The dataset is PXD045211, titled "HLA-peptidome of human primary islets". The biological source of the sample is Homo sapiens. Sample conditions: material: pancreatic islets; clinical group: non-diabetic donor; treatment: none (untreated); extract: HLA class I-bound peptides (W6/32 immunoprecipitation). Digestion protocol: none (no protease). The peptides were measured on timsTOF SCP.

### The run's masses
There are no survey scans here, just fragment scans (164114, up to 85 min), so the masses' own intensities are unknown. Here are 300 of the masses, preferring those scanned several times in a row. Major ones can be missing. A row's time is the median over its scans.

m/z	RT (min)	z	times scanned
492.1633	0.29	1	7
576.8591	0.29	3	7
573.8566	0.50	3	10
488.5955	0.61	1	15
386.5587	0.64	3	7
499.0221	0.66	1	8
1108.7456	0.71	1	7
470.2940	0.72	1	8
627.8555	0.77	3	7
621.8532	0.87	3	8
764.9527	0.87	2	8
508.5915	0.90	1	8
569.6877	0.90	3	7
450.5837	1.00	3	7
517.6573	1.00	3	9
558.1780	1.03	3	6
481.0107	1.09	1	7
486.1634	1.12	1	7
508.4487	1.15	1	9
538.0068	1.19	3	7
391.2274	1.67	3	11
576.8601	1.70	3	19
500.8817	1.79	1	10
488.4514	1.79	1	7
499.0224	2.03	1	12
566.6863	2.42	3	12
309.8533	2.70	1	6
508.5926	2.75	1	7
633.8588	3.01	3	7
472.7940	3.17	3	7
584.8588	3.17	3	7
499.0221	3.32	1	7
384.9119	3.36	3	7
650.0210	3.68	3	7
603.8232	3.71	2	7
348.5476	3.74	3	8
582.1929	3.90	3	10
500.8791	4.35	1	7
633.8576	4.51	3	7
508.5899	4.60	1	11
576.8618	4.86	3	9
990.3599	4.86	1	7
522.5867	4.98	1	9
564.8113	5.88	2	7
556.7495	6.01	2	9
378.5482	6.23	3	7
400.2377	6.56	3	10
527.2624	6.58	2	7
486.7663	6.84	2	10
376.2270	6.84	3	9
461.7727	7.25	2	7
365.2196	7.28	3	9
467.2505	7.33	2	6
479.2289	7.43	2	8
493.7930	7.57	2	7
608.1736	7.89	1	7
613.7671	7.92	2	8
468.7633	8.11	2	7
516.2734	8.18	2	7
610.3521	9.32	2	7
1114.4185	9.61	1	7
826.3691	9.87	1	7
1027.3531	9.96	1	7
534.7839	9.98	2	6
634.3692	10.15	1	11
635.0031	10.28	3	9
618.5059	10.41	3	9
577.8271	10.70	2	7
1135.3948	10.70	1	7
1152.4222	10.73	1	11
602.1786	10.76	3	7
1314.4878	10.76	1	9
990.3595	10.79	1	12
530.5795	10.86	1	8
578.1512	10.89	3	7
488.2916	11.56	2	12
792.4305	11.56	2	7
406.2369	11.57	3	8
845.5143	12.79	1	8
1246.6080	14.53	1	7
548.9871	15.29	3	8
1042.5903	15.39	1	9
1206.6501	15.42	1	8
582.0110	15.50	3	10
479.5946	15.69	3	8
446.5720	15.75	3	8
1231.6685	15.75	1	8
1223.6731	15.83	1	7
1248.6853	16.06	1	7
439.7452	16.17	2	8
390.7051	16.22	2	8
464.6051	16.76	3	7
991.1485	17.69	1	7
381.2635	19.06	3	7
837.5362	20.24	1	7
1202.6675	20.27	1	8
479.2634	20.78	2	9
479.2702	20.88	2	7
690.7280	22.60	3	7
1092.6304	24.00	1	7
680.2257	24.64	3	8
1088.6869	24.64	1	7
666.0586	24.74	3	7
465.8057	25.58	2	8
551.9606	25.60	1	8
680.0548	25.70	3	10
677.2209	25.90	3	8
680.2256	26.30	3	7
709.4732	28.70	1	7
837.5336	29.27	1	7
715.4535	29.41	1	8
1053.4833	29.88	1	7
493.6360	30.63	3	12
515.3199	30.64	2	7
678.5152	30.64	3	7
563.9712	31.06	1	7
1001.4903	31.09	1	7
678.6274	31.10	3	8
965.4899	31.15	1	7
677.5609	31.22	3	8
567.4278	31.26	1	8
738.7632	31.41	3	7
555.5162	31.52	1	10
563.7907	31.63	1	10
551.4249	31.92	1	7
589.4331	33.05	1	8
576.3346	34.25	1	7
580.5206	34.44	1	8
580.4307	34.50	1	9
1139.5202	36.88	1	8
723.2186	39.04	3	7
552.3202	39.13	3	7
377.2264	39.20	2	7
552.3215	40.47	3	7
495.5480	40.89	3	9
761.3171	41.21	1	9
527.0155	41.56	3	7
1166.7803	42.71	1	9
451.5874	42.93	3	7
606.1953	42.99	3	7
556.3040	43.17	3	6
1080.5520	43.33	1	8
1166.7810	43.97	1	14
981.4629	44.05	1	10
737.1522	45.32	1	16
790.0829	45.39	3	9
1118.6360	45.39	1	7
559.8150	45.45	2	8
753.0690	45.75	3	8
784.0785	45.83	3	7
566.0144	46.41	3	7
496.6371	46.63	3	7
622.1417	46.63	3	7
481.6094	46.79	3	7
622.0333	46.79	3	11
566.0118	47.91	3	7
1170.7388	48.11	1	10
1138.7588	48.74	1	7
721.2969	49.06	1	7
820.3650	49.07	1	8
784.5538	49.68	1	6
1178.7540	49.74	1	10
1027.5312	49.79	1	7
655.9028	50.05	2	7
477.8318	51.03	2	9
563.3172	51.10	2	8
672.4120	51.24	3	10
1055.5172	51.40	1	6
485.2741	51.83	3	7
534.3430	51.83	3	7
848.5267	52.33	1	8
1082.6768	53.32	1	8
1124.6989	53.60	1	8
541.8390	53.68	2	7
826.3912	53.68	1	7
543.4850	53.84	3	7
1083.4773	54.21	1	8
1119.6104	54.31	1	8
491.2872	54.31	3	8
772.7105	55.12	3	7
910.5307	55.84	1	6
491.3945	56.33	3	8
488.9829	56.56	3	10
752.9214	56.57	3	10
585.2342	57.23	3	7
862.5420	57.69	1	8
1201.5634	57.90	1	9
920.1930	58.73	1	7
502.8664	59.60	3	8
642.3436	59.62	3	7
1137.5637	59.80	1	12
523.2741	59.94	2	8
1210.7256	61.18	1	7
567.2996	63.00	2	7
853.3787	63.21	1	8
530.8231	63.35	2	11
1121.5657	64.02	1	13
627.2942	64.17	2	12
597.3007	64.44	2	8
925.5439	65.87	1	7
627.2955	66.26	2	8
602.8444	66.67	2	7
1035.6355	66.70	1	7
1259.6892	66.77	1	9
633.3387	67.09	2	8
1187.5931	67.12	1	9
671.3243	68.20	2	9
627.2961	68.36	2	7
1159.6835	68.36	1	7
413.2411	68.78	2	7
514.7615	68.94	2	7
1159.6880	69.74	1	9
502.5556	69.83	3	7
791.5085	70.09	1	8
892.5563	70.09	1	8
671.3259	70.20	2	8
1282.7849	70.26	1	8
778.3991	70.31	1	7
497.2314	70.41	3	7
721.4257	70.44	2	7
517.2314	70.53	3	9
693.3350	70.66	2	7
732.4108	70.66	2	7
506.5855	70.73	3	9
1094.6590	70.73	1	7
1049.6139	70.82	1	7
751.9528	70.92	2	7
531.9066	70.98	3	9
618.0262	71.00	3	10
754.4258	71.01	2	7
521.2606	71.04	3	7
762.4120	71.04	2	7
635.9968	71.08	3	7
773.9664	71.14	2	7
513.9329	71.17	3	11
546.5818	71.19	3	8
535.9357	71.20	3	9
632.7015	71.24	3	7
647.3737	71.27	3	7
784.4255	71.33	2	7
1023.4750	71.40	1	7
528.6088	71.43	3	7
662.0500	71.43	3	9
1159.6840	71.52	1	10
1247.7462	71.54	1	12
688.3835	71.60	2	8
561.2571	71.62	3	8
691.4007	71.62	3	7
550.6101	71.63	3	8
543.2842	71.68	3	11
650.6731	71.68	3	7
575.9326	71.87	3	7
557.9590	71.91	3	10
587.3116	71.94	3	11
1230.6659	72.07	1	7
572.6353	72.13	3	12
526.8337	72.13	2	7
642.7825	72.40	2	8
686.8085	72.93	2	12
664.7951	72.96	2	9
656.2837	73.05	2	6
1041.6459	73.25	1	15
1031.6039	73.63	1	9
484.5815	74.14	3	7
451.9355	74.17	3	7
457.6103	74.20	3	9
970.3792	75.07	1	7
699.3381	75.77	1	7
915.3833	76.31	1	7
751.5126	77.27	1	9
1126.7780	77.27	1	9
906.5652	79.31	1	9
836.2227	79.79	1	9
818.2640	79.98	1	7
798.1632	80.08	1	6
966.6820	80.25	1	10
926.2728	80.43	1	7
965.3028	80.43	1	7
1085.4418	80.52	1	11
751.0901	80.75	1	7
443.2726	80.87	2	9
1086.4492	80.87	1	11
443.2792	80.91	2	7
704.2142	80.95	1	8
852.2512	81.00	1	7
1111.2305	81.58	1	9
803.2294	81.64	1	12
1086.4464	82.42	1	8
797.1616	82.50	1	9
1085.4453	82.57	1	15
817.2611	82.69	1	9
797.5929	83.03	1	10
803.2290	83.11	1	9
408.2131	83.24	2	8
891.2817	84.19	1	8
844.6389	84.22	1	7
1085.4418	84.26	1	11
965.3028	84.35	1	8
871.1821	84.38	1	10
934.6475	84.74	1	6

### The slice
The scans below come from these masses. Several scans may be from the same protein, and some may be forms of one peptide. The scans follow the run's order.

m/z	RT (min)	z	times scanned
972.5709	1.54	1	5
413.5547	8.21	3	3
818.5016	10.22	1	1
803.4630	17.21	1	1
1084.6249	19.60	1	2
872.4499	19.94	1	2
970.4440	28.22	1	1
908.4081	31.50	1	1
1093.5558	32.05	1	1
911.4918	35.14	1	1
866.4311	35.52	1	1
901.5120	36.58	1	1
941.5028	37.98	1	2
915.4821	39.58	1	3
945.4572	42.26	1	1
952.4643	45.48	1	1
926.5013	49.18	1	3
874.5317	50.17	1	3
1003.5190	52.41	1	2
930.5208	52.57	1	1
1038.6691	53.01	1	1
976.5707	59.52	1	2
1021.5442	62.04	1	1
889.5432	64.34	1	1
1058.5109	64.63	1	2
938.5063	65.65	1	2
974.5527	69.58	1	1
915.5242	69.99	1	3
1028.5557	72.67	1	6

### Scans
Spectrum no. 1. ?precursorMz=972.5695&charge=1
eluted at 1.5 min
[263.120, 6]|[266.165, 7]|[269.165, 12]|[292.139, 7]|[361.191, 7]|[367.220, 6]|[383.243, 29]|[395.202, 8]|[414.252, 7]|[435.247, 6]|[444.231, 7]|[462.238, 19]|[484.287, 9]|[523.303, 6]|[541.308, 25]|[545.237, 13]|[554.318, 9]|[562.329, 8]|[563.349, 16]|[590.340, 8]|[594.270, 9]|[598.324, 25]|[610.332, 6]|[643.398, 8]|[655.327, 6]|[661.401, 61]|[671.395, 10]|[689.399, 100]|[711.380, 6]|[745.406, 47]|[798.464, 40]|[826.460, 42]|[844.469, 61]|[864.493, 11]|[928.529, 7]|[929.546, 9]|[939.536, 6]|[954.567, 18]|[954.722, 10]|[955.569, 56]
Candidates:
#1 KVFGGTVHK (very high)
From: GMP synthase [glutamine-hydrolyzing] (GMPS, P49915)
Annotation: y2-H2O (266.17), int(VFGG) (361.19), y3 (383.24), int(GTVH) (395.20), b4-H2O (414.25), y4 (484.29), y5-H2O (523.30), y5 (541.31), a6 (562.33), b6 (590.34), y6 (598.32), a7 (661.40), b7-H2O (671.40), b7 (689.40), y7 (745.41), a8 (798.46), b8 (826.46), y8 (844.47), prec-H2O (954.57)

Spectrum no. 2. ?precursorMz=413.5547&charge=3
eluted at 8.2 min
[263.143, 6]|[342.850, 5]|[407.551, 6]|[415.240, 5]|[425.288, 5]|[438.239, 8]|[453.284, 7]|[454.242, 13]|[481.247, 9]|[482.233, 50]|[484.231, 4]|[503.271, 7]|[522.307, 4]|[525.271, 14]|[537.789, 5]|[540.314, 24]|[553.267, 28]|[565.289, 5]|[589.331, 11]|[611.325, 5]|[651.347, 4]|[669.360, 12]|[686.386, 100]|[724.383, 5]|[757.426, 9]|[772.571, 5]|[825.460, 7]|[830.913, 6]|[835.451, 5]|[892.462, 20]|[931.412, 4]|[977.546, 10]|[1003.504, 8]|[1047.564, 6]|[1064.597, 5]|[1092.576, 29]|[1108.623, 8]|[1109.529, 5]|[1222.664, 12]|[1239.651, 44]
Candidates:
#1 GRMHAPGKGLSQ (very high)
From: Small ribosomal subunit protein uS15 (RPS13, P62277)
Annotation: prec-H2O^3 (407.55), int(PGKGL) (453.28), a4 (454.24), b4 (482.23), b10^2 (503.27), a5 (525.27), b11-H2O^2 (537.79), int(PGKGLS) (540.31), b5 (553.27), y6 (589.33), y7-NH3 (669.36), y7 (686.39), y8 (757.43), b8 (835.45), b9 (892.46), a11 (1064.60), b11 (1092.58)

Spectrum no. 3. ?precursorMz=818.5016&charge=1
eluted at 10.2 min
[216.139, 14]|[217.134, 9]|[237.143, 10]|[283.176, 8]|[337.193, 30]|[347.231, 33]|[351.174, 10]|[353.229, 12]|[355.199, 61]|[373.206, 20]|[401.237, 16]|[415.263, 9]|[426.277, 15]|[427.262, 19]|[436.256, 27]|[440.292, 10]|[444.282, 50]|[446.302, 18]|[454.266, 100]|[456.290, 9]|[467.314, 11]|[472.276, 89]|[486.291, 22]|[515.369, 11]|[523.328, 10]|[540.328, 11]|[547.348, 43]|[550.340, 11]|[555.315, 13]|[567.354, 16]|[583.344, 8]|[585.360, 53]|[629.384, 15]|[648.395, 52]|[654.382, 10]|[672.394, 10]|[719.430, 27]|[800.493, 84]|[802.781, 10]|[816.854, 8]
Candidates:
#1 VATTVISK (very high)
From: Plasma protease C1 inhibitor (SERPING1, P05155)
Annotation: y2-H2O (216.14), y3 (347.23), b4-H2O (355.20), b4 (373.21), int(TVIS) (401.24), a5 (444.28), y4 (446.30), b5-H2O (454.27), b5 (472.28), y5 (547.35), b6-H2O (567.35), b6 (585.36), y6 (648.40), b7-H2O (654.38), b7 (672.39), y7 (719.43), prec-H2O (800.49)

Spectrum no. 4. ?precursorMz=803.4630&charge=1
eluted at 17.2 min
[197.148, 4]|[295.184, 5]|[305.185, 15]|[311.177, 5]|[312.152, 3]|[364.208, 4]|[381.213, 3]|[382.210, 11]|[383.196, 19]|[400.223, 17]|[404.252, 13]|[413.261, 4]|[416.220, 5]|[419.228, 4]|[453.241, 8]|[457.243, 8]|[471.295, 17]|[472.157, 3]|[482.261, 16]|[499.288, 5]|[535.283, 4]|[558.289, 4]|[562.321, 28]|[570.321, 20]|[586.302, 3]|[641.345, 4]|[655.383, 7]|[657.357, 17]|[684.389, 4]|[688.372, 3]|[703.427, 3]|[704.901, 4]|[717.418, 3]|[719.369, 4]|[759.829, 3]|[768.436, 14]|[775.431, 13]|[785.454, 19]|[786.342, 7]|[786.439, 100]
Candidates:
#1 QLSAVASK (very high)
From: COMM domain-containing protein 9 (COMMD9, Q9P000)
Annotation: y3 (305.19), b4-H2O (382.21), b4-NH3 (383.20), b4 (400.22), y4 (404.25), a5 (471.30), b5-NH3 (482.26), b5 (499.29), y6 (562.32), b6 (570.32), b7 (657.36), prec-H2O (785.45), prec-NH3 (786.44)

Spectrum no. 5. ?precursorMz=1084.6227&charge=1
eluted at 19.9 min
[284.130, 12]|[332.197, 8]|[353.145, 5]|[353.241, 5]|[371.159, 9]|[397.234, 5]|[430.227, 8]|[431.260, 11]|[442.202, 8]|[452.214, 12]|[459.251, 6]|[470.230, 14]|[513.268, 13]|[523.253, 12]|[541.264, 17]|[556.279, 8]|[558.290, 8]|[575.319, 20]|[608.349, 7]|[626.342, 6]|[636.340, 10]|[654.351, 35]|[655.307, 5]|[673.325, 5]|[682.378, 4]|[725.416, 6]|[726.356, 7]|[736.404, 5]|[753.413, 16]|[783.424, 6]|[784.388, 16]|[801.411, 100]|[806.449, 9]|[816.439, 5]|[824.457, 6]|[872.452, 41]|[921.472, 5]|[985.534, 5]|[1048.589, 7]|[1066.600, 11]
Candidates:
#1 VLAPEGSVANK (very high)
From: Ras GTPase-activating protein-binding protein 1 (G3BP1, Q13283)
Annotation: int(PEG) (284.13), y3 (332.20), int(PEGS) (371.16), y4 (431.26), int(PEGSV) (470.23), int(PEGSVA) (541.26), y6-NH3 (558.29), y6 (575.32), b7-H2O (636.34), b7 (654.35), a8 (725.42), b8 (753.41), y8-NH3 (784.39), y8 (801.41), b9-H2O (806.45), b9 (824.46), y9 (872.45), b10-NH3 (921.47), y10 (985.53), prec-H2O (1066.60)

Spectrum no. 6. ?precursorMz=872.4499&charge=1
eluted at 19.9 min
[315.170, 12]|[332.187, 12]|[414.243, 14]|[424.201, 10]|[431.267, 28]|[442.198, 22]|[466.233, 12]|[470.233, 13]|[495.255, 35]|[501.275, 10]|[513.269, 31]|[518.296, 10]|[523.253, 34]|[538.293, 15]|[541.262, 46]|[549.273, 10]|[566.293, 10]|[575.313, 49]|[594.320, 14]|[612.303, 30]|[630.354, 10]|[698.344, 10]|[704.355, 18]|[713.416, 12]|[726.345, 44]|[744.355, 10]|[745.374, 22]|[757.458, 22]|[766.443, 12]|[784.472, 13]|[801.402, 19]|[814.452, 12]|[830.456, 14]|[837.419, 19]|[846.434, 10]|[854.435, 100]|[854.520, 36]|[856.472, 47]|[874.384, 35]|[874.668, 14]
Against scan 5, this peptide measures about 212.17 Da lighter. The peaks in common include scan 5's y4, y6 and y8.
Candidates:
#1 APEGSVANK (very high)
From: Ras GTPase-activating protein-binding protein 1 (G3BP1, Q13283)
Annotation: int(GSVA) (315.17), y3 (332.19), y4-NH3 (414.24), y4 (431.27), b5 (442.20), int(PEGSV) (470.23), y5-NH3 (501.28), a6 (513.27), y5 (518.30), b6-H2O (523.25), b6 (541.26), y6 (575.31), b7 (612.30), a8 (698.34), y7 (704.36), b8 (726.35), y8 (801.40), prec-H2O (854.44)

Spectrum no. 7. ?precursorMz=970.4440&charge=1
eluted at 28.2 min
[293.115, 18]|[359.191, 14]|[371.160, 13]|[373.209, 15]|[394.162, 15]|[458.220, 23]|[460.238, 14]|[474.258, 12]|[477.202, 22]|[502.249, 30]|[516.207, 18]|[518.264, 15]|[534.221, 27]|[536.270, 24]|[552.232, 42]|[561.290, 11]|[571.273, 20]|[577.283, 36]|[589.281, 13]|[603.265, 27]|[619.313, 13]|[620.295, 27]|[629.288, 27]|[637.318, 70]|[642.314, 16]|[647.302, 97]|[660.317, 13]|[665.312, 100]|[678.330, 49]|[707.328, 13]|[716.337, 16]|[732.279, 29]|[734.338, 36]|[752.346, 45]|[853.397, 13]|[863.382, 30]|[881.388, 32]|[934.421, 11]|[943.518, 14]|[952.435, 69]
Candidates:
#1 YETTGLSEA (very high)
From: Syntaxin-binding protein 2 (STXBP2, Q15833)
Annotation: b2 (293.12), int(TGLS) (359.19), int(TTGL) (373.21), b3 (394.16), y5-H2O (458.22), b4-H2O (477.20), b5-H2O (534.22), b5 (552.23), y6 (577.28), a6 (637.32), b6-H2O (647.30), y7-H2O (660.32), b6 (665.31), y7 (678.33), b7-H2O (734.34), b7 (752.35), a8 (853.40), b8-H2O (863.38), b8 (881.39), prec-H2O (952.44)

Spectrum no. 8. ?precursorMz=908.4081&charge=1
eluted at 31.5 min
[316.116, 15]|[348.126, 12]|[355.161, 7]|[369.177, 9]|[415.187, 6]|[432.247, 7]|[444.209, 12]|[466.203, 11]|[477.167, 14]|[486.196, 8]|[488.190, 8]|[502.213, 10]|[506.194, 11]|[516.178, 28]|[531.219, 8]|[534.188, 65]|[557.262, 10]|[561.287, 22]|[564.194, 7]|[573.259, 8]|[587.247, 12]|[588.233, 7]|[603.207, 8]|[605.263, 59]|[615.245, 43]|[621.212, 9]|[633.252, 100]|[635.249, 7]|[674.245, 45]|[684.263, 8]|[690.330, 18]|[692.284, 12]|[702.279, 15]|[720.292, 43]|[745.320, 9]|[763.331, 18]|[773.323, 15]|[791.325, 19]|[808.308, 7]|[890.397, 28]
Candidates:
#1 SMEEGVSAV (very high)
From: V-type proton ATPase 116 kDa subunit a 3 (TCIRG1, Q13488)
Annotation: int(EEG) (316.12), b3 (348.13), int(EEGV) (415.19), y5 (432.25), b4 (477.17), a5 (506.19), b5-H2O (516.18), b5 (534.19), y6 (561.29), a6 (605.26), b6-H2O (615.25), b6 (633.25), y7 (690.33), a7 (692.28), b7-H2O (702.28), b7 (720.29), a8 (763.33), b8-H2O (773.32), b8 (791.33), prec-H2O (890.40)

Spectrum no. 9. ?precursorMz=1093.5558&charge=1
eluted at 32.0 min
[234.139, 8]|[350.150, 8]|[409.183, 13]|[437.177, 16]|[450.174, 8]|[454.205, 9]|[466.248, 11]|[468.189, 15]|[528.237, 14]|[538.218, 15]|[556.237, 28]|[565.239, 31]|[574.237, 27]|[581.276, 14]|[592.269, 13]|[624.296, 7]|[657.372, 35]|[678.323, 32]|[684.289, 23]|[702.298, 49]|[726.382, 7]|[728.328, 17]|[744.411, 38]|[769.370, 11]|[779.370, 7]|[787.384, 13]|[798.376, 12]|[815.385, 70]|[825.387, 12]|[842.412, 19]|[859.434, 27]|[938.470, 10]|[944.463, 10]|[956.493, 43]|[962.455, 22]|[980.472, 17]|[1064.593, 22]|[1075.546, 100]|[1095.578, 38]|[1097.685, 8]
Candidates:
#1 HPDSHQLFI (very high)
From: Ras GTPase-activating protein-binding protein 1 (G3BP1, Q13283)
Annotation: b3 (350.15), a4 (409.18), b4 (437.18), int(SHQL) (466.25), int(DSHQ) (468.19), b5-H2O (556.24), int(PDSHQ) (565.24), b5 (574.24), y5 (657.37), int(PDSHQL) (678.32), b6-H2O (684.29), b6 (702.30), y6-H2O (726.38), y6 (744.41), a7 (787.38), b7-NH3 (798.38), b7 (815.39), y7-NH3 (842.41), y7 (859.43), y8-H2O (938.47), b8-H2O (944.46), y8 (956.49), b8 (962.46), prec-H2O (1075.55)

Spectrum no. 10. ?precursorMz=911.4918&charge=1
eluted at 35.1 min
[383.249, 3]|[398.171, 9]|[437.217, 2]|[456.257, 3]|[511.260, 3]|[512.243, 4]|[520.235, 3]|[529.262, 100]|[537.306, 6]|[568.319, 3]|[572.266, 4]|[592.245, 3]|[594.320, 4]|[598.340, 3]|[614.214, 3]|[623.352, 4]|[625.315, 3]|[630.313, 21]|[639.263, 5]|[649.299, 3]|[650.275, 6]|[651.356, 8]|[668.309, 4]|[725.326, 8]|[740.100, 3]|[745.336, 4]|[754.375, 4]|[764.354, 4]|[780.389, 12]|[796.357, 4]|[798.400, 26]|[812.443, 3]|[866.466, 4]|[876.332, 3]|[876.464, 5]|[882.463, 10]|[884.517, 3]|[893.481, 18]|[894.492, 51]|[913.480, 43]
Candidates:
#1 IPATPGNEI (very high)
From: GMP synthase [glutamine-hydrolyzing] (GMPS, P49915)
Annotation: int(PGNE) (398.17), y5-H2O (511.26), y5-NH3 (512.24), y5 (529.26), b6 (537.31), a7 (623.35), y6 (630.31), b7 (651.36), b8 (780.39), y8 (798.40), prec-H2O (893.48)

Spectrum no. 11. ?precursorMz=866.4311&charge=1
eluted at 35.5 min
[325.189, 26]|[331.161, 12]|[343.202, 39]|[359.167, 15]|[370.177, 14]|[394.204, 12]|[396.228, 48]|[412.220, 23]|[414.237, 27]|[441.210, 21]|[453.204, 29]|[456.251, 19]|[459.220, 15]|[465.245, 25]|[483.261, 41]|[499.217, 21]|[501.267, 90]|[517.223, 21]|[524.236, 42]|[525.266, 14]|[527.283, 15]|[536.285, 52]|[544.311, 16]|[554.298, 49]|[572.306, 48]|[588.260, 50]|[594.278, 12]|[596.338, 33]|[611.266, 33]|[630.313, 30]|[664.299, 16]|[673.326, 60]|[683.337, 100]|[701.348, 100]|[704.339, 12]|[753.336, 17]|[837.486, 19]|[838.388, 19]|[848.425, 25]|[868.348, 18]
Candidates:
#1 LAASASAEF (very high)
From: Solute carrier family 25 member 3 (SLC25A3, Q00325)
Annotation: b4-H2O (325.19), b4 (343.20), b5-H2O (396.23), b5 (414.24), y4 (453.20), b6-H2O (483.26), b6 (501.27), y5 (524.24), a7 (544.31), b7-H2O (554.30), b7 (572.31), y6 (611.27), y7-H2O (664.30), b8-H2O (683.34), b8 (701.35), y8 (753.34), prec-H2O (848.43)

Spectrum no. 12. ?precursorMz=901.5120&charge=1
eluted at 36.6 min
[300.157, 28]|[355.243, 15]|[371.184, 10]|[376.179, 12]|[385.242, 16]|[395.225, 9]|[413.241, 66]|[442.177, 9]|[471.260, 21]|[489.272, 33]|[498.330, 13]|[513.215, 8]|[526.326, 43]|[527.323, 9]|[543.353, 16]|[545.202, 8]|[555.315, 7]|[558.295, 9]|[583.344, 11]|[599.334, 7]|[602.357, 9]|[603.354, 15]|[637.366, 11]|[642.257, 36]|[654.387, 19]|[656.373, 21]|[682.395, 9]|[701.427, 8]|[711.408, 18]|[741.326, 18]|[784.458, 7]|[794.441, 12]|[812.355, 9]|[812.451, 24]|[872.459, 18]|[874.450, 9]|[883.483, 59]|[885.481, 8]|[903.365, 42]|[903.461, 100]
Candidates:
#1 AEVILQGTA (very high)
From: Lipase maturation factor 1 (LMF1, Q96S06)
Annotation: b3 (300.16), y4 (376.18), a4 (385.24), b4-H2O (395.23), b4 (413.24), y5-H2O (471.26), y5 (489.27), a5 (498.33), b5 (526.33), b5+i (527.32), y6 (602.36), b6-NH3 (637.37), b6 (654.39), y7 (701.43), b7 (711.41), a8 (784.46), b8-H2O (794.44), b8 (812.45), prec-H2O (883.48)

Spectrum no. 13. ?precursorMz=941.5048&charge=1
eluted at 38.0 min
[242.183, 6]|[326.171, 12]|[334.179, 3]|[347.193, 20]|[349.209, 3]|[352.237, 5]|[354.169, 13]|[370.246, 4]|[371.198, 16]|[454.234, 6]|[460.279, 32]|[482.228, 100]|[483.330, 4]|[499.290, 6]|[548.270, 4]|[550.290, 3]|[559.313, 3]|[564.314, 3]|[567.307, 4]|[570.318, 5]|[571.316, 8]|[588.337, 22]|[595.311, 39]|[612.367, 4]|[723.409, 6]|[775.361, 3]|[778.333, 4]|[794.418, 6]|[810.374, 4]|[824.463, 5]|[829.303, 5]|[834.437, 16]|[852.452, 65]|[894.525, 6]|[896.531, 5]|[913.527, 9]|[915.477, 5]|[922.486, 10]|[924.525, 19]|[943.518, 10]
Candidates:
#1 (pyro)-QEIQLKEA (very high)
From: Tropomyosin alpha-3 chain (TPM3, P06753) (or a close relative)
Annotation: int(LK) (242.18), a3 (326.17), y3 (347.19), b3 (354.17), int(QLK) (370.25), int(EIQ) (371.20), a4 (454.23), y4 (460.28), b4 (482.23), int(IQLK) (483.33), int(QLKE) (499.29), y5-NH3 (571.32), y5 (588.34), b5 (595.31), b6 (723.41), a7 (824.46), b7-H2O (834.44), b7 (852.45)

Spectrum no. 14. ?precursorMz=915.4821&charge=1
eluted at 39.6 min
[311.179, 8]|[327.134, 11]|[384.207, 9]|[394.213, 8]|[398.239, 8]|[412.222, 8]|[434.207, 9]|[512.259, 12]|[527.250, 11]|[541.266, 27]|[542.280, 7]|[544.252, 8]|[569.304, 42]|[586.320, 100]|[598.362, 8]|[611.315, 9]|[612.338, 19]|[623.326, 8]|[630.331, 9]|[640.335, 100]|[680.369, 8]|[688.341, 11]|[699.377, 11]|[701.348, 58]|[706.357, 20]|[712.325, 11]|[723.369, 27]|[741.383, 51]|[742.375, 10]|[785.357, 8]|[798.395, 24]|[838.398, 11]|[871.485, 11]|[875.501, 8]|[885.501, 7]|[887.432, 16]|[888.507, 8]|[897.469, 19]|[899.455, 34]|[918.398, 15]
Candidates:
#1 TLDPNVTGV (high)
From: V-type proton ATPase 116 kDa subunit a 3 (TCIRG1, Q13488)
Annotation: int(DPN) (327.13), int(PNVT) (412.22), b5 (541.27), y6-NH3 (569.30), y6 (586.32), a6 (612.34), b6 (640.34), y7 (701.35), b7-H2O (723.37), b7 (741.38), b7+i (742.38), b8 (798.40), prec-H2O (897.47)

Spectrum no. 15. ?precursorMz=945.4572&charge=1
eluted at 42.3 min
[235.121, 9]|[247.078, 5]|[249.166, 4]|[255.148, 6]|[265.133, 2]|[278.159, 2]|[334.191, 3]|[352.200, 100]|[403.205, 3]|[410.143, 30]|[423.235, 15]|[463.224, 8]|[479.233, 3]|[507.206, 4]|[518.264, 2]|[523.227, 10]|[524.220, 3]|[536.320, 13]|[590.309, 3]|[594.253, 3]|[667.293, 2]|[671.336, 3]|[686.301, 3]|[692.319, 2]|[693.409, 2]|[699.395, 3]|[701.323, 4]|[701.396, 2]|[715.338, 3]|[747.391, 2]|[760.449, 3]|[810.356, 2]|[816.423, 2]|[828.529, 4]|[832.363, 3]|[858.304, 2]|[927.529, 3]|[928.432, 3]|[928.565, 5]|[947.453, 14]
Candidates:
#1 DMYLAPHV (very high)
From: COP9 signalosome complex subunit 1 (GPS1, Q13098)
Annotation: int(PH) (235.12), b2 (247.08), y2 (255.15), y3-H2O (334.19), y3 (352.20), b3 (410.14), y4 (423.24), int(MYLA) (479.23), b4 (523.23), y5 (536.32), b5 (594.25), y6 (699.40), b7-H2O (810.36), prec-NH3 (928.43)

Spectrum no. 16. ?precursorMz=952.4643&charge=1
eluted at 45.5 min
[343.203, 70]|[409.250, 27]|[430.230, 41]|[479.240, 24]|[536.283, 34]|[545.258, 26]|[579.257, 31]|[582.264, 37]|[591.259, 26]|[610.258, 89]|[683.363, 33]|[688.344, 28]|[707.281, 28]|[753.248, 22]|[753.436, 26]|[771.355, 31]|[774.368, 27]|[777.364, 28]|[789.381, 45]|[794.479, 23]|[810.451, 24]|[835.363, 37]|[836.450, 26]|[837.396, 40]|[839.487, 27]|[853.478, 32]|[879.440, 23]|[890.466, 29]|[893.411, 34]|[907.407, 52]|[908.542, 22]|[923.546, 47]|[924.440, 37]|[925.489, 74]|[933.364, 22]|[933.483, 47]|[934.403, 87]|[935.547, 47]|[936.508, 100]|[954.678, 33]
Candidates:
#1 YPFDSPQV (high)
From: Ubiquitin-conjugating enzyme E2 W (UBE2W, Q96B02)
Annotation: y3 (343.20), y4 (430.23), y5 (545.26), a5 (582.26), b5 (610.26), y7 (789.38), b7 (835.36)

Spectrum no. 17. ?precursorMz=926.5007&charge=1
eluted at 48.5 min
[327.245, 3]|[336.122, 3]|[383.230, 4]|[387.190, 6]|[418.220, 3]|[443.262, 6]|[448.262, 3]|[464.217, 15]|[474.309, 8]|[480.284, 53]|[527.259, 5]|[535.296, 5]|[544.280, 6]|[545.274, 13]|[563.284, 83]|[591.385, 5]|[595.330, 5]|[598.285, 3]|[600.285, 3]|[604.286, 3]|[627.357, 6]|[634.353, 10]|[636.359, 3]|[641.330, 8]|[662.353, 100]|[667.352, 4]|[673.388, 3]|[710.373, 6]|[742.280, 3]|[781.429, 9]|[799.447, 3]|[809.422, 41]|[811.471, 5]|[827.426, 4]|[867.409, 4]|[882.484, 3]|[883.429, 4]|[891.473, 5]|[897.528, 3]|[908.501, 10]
Candidates:
#1 DGYKVVFV (very high)
From: Vacuolar fusion protein MON1 homolog A (MON1A, Q86VX9)
Annotation: int(KVV) (327.25), b3 (336.12), int(GYKV) (448.26), b4 (464.22), int(KVVF) (474.31), a5 (535.30), b5-H2O (545.27), b5 (563.28), y5 (591.39), a6 (634.35), b6 (662.35), a7 (781.43), b7 (809.42), y7 (811.47), prec-H2O (908.50)

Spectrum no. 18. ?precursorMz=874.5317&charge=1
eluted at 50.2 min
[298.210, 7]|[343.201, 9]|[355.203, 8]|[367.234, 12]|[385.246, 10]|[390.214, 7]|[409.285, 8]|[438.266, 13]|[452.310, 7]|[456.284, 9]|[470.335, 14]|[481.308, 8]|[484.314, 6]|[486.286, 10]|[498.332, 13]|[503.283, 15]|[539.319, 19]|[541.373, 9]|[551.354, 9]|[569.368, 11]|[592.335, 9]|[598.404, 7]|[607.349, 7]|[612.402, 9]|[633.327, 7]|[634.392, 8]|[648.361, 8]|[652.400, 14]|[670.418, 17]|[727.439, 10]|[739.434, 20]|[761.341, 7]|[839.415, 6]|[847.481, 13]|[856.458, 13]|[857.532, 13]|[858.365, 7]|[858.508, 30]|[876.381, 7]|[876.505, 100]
Candidates:
#1 ILASLATSV (very high)
From: Gamma-tubulin complex component 2 (TUBGCP2, Q9BSJ2)
Annotation: b3 (298.21), int(ASLA) (343.20), b4-H2O (367.23), b4 (385.25), a5 (470.34), b5 (498.33), a6 (541.37), b6-H2O (551.35), b6 (569.37), y7 (648.36), b7-H2O (652.40), b7 (670.42), b8-H2O (739.43)

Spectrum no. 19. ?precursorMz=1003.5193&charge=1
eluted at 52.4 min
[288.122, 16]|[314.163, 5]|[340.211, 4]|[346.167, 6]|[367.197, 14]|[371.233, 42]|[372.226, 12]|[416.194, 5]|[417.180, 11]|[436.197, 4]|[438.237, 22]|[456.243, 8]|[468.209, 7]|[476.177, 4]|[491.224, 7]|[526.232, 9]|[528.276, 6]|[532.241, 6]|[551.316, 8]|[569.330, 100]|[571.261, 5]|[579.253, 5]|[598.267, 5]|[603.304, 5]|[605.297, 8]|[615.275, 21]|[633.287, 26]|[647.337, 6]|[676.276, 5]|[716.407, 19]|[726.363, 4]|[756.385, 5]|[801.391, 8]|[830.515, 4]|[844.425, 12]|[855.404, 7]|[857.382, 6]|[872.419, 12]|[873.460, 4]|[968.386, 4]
Candidates:
#1 AESFPTPAAL (very high)
From: Insulinoma-associated protein 1 (INSM1, Q01101)
Annotation: b3 (288.12), int(PTPA) (367.20), y4 (371.23), int(PTPAA) (438.24), b5 (532.24), y6-H2O (551.32), y6 (569.33), a6 (605.30), b6-H2O (615.28), b6 (633.29), y7 (716.41), b8 (801.39), a9 (844.43), b9 (872.42)

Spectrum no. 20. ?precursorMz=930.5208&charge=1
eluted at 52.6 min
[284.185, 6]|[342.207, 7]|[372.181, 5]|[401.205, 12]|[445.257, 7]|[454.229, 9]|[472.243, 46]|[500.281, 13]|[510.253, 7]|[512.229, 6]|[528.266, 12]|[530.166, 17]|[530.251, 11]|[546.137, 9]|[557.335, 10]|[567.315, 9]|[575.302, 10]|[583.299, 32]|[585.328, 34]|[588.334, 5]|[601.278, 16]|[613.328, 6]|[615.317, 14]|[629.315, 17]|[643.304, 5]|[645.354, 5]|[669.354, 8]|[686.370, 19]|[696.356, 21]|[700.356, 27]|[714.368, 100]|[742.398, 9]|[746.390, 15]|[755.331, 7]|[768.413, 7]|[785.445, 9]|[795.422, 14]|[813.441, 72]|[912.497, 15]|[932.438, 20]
Candidates:
#1 ALTGELEVV (very high)
From: RelA-associated inhibitor (PPP1R13L, Q8WUF5)
Annotation: int(LEV) (342.21), int(ELE) (372.18), int(LTGE) (401.21), b5-H2O (454.23), b5 (472.24), a6 (557.34), b6-H2O (567.32), b6 (585.33), y5 (588.33), y6 (645.35), a7 (686.37), b7-H2O (696.36), b7 (714.37), y7 (746.39), a8 (785.45), b8-H2O (795.42), b8 (813.44), prec-H2O (912.50)

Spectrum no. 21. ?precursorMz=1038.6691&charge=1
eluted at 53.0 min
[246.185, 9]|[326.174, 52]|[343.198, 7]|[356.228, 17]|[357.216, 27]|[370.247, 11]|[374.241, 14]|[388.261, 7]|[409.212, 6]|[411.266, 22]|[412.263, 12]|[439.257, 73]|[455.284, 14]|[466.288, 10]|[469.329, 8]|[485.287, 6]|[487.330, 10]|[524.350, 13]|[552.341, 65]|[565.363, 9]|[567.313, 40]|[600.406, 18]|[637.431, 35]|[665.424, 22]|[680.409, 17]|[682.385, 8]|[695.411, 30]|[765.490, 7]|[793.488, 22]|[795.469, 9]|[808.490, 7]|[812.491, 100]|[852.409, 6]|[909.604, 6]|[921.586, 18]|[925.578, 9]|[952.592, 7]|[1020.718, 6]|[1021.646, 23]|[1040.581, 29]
Candidates:
#1 LLPDLIQKV (very high)
From: Puromycin-sensitive aminopeptidase (NPEPPS, P55786)
Annotation: y2 (246.19), int(LPD) (326.17), y3-H2O (356.23), int(IQK) (370.25), y3 (374.24), a4 (411.27), a4+i (412.26), b4 (439.26), y4 (487.33), a5 (524.35), b5 (552.34), int(PDLIQ) (567.31), y5 (600.41), a6 (637.43), b6 (665.42), int(PDLIQK) (695.41), a7 (765.49), b7 (793.49), y7-NH3 (795.47), y7 (812.49), b8 (921.59), y8 (925.58), prec-NH3 (1021.65)

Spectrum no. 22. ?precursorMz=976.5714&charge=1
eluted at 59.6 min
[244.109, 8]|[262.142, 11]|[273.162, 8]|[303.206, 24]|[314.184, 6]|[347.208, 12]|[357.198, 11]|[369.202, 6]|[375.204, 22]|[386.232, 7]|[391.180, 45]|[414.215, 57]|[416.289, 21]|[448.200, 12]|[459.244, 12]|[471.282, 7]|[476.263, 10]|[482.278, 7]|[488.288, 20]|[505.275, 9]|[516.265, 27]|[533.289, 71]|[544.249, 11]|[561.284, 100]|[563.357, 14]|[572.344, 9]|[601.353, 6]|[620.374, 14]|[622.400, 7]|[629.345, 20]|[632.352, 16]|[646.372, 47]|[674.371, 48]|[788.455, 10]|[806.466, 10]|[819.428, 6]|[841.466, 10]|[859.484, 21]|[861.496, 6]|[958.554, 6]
Candidates:
#1 GIWGFIKGV (very high)
From: Protein PRRC1 (PRRC1, Q96M27)
Annotation: int(WG) (244.11), y3 (303.21), b3 (357.20), int(WGF) (391.18), b4 (414.22), y4 (416.29), a5 (533.29), b5 (561.28), y5 (563.36), y6 (620.37), a6 (646.37), b6 (674.37), y7 (806.47), b8-H2O (841.47), b8 (859.48), prec-H2O (958.55)

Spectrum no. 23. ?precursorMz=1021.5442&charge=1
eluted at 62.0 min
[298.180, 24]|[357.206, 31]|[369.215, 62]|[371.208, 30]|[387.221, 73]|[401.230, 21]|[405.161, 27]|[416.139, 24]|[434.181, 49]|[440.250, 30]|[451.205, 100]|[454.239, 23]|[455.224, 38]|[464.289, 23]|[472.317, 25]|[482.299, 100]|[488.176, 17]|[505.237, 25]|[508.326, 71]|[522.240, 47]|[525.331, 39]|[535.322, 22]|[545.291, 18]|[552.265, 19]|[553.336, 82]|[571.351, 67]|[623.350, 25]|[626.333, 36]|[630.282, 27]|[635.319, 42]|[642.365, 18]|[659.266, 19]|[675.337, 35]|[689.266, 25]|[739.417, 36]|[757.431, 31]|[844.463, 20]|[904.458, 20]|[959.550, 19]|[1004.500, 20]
Candidates:
#1 TLATIAWM(ox)V (very high)
From: Glioma pathogenesis-related protein 1 (GLIPR1, P48060)
Annotation: b4-H2O (369.22), int(IAW) (371.21), b4 (387.22), int(AWM(ox)) (405.16), y3 (451.21), b5-H2O (482.30), y4 (522.24), b6-H2O (553.34), b6 (571.35), y5 (635.32), b7-H2O (739.42), b7 (757.43), b8 (904.46), prec-NH3 (1004.50)

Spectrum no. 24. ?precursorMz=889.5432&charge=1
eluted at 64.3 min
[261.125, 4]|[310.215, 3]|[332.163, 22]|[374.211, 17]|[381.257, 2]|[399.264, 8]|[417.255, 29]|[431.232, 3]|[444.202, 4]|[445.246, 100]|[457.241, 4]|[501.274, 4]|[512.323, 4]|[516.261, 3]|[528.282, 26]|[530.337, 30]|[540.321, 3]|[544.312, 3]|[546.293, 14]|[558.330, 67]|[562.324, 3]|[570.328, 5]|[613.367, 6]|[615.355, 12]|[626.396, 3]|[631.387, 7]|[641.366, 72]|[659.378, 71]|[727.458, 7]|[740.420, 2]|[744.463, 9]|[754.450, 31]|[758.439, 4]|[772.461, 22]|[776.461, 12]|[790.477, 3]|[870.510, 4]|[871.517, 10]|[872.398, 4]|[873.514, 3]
Candidates:
#1 LPYAITIV (very high)
From: Probable ATP-dependent RNA helicase DHX37 (DHX37, Q8IY37)
Annotation: int(PY) (261.13), int(PYA) (332.16), b3 (374.21), int(AITI) (399.26), a4 (417.26), b4 (445.25), a5 (530.34), b5-H2O (540.32), int(PYAIT) (546.29), b5 (558.33), a6 (631.39), b6-H2O (641.37), b6 (659.38), a7 (744.46), b7-H2O (754.45), b7 (772.46), y7 (776.46)

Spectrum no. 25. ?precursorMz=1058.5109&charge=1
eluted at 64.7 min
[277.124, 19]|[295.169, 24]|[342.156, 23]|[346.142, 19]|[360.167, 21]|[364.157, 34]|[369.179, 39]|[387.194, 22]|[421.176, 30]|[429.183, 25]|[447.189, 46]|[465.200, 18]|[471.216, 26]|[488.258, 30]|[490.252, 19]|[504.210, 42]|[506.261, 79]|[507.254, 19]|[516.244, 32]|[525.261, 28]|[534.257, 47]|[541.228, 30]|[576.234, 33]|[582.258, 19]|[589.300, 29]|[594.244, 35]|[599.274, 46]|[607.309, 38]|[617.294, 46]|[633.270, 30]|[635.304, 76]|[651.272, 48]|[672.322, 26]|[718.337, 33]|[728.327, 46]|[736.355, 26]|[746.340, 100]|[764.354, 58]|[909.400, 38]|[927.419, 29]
Candidates:
#1 GLSEFTEYL (very high)
From: Microtubule-associated protein 1B (MAP1B, P46821)
Annotation: int(EF) (277.12), y2 (295.17), int(SEF-H2O) (346.14), int(SEF) (364.16), b4-H2O (369.18), b4 (387.19), int(SEFT) (465.20), a5 (506.26), y4-H2O (507.25), b5-H2O (516.24), y4 (525.26), b5 (534.26), int(FTEY) (541.23), a6 (607.31), b6-H2O (617.29), b6 (635.30), y5 (672.32), a7 (736.36), b7-H2O (746.34), b7 (764.35), b8-H2O (909.40), b8 (927.42)

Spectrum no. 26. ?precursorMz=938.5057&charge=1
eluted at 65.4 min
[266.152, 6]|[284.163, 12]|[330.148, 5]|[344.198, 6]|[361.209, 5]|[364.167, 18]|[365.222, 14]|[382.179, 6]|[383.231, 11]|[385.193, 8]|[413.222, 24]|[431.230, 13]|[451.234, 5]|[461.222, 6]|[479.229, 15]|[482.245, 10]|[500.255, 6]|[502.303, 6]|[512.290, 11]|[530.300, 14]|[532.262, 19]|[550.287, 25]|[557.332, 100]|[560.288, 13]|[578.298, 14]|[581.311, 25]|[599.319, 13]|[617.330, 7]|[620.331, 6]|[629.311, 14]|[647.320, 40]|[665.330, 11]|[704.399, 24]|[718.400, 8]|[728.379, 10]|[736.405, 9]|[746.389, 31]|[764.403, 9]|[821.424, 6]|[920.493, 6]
Candidates:
#1 FSFPVSVGV (very high)
From: Dual specificity protein phosphatase 4 (DUSP4, Q13115)
Annotation: int(PVS-H2O) (266.15), int(PVS) (284.16), int(FPV) (344.20), y4 (361.21), b3 (382.18), int(PVSV) (383.23), int(SFPV) (431.23), a4 (451.23), b4-H2O (461.22), b4 (479.23), y6 (557.33), b5-H2O (560.29), b5 (578.30), b6-H2O (647.32), b6 (665.33), y7 (704.40), a7 (736.41), b7-H2O (746.39), b7 (764.40), b8 (821.42), prec-H2O (920.49)

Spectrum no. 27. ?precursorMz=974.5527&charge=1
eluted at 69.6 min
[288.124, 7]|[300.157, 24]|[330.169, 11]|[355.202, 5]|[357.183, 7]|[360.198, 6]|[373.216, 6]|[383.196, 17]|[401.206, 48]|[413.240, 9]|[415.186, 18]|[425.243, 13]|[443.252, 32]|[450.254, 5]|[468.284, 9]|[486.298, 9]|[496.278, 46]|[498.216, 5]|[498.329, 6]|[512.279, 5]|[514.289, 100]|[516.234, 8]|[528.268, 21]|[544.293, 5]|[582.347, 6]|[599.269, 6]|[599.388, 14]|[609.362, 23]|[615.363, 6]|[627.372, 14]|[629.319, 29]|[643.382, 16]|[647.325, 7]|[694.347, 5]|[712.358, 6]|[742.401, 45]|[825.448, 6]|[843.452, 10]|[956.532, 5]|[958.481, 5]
Candidates:
#1 TLIDALDTL (very high)
From: ER degradation-enhancing alpha-mannosidase-like protein 2 (EDEM2, Q9BV94)
Annotation: int(IDA) (300.16), y3-H2O (330.17), int(ALDT) (401.21), int(LIDA) (413.24), int(DALD) (415.19), b4-H2O (425.24), b4 (443.25), a5 (486.30), b5-H2O (496.28), b5 (514.29), b6-H2O (609.36), b6 (627.37), y6-H2O (629.32), y6 (647.33), b7 (742.40), b8 (843.45), prec-H2O (956.53)

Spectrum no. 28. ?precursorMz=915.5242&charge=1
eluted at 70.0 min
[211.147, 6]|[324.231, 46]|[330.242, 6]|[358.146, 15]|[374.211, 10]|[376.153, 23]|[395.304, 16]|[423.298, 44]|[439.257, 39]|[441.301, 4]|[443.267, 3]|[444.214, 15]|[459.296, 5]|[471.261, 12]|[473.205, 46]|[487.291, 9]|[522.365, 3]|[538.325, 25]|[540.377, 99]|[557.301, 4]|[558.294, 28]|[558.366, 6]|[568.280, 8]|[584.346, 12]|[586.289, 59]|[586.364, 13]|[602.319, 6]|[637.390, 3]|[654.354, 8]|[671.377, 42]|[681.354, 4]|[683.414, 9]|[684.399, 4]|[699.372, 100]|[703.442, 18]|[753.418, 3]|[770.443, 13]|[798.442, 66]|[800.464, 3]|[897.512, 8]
Candidates:
#1 DPYPLLVV (very high)
From: Pantothenate kinase 3 (PANK3, Q9H999)
Annotation: int(PL) (211.15), int(PLL) (324.23), y3 (330.24), int(YPL) (374.21), b3 (376.15), int(PLLV) (423.30), int(PYPL) (471.26), b4 (473.21), int(YPLL) (487.29), y5 (540.38), a5 (558.29), b5-H2O (568.28), int(PYPLL) (584.35), b5 (586.29), a6 (671.38), int(PYPLLV) (683.41), b6 (699.37), y6 (703.44), a7 (770.44), b7 (798.44), prec-H2O (897.51)

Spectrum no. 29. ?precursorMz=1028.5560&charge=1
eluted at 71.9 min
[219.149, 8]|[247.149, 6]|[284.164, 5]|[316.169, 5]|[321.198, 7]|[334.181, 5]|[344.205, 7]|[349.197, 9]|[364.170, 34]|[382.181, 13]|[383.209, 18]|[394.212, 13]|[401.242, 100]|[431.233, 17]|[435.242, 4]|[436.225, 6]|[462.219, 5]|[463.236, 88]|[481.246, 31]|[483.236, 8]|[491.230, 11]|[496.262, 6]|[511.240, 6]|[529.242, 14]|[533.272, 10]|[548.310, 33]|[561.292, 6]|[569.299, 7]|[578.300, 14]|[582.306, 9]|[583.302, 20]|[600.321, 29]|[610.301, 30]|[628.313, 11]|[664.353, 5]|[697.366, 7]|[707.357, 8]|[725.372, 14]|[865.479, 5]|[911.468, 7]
Candidates:
#1 FVFSFPVSV (very high)
From: Dual specificity protein phosphatase 4 (DUSP4, Q13115)
Annotation: a2 (219.15), b2 (247.15), int(PVS) (284.16), int(VFS-H2O) (316.17), int(VFS) (334.18), int(FSF-H2O) (364.17), int(FSF) (382.18), b3 (394.21), y4 (401.24), int(SFPV) (431.23), b4-H2O (463.24), b4 (481.25), y5 (548.31), a5 (600.32), b5-H2O (610.30), b5 (628.31), a6 (697.37), b6-H2O (707.36), b6 (725.37), b8 (911.47)

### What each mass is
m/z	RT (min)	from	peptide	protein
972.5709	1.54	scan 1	KVFGGTVHK	GMPS
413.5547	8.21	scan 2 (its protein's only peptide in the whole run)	GRMHAPGKGLSQ	RPS13 (rests on one peptide)
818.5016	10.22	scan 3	VATTVISK	SERPING1
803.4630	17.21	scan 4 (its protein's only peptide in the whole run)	QLSAVASK	COMMD9 (rests on one peptide)
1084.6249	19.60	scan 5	VLAPEGSVANK	G3BP1
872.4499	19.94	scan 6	APEGSVANK	G3BP1
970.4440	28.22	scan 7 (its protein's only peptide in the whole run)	YETTGLSEA	STXBP2 (rests on one peptide)
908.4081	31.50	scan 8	SMEEGVSAV	TCIRG1
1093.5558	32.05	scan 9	HPDSHQLFI	G3BP1
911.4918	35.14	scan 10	IPATPGNEI	GMPS
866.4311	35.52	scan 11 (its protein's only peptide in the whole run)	LAASASAEF	SLC25A3 (rests on one peptide)
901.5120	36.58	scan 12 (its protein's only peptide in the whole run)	AEVILQGTA	LMF1 (rests on one peptide)
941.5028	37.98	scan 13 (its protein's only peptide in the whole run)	(pyro)-QEIQLKEA	TPM3 (or a close relative) (rests on one peptide)
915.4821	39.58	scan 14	TLDPNVTGV	TCIRG1
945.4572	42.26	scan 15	DMYLAPHV	GPS1
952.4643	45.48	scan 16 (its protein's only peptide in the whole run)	YPFDSPQV	UBE2W (rests on one peptide)
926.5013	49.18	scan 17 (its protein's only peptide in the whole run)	DGYKVVFV	MON1A (rests on one peptide)
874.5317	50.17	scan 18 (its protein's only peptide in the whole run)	ILASLATSV	TUBGCP2 (rests on one peptide)
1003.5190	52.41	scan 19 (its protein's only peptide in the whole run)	AESFPTPAAL	INSM1 (rests on one peptide)
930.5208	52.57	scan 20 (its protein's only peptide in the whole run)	ALTGELEVV	PPP1R13L (rests on one peptide)
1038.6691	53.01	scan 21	LLPDLIQKV	NPEPPS
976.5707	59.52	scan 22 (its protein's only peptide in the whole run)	GIWGFIKGV	PRRC1 (rests on one peptide)
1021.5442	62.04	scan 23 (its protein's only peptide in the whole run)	TLATIAWM(ox)V	GLIPR1 (rests on one peptide)
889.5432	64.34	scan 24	LPYAITIV	DHX37
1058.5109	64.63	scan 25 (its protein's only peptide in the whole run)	GLSEFTEYL	MAP1B (rests on one peptide)
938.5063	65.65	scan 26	FSFPVSVGV	DUSP4
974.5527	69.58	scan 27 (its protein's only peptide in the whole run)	TLIDALDTL	EDEM2 (rests on one peptide)
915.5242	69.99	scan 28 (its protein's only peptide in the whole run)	DPYPLLVV	PANK3 (rests on one peptide)
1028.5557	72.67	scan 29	FVFSFPVSV	DUSP4

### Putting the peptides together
- Scans 1 and 10: 2 peptides of GMP synthase [glutamine-hydrolyzing] (GMPS, P49915). These scans cover residues 112-120 and 649-657 of its 693 residues.
- Scans 5, 6 and 9: 3 peptides of Ras GTPase-activating protein-binding protein 1 (G3BP1, Q13283). These scans cover residues 113-123 and 336-344 of its 466 residues.
- Scans 8 and 14: 2 peptides of V-type proton ATPase 116 kDa subunit a 3 (TCIRG1, Q13488). These scans cover residues 340-348 and 499-507 of its 830 residues.
- Scans 26 and 29: 2 peptides of Dual specificity protein phosphatase 4 (DUSP4, Q13115). These scans cover residues 364-374 of its 394 residues.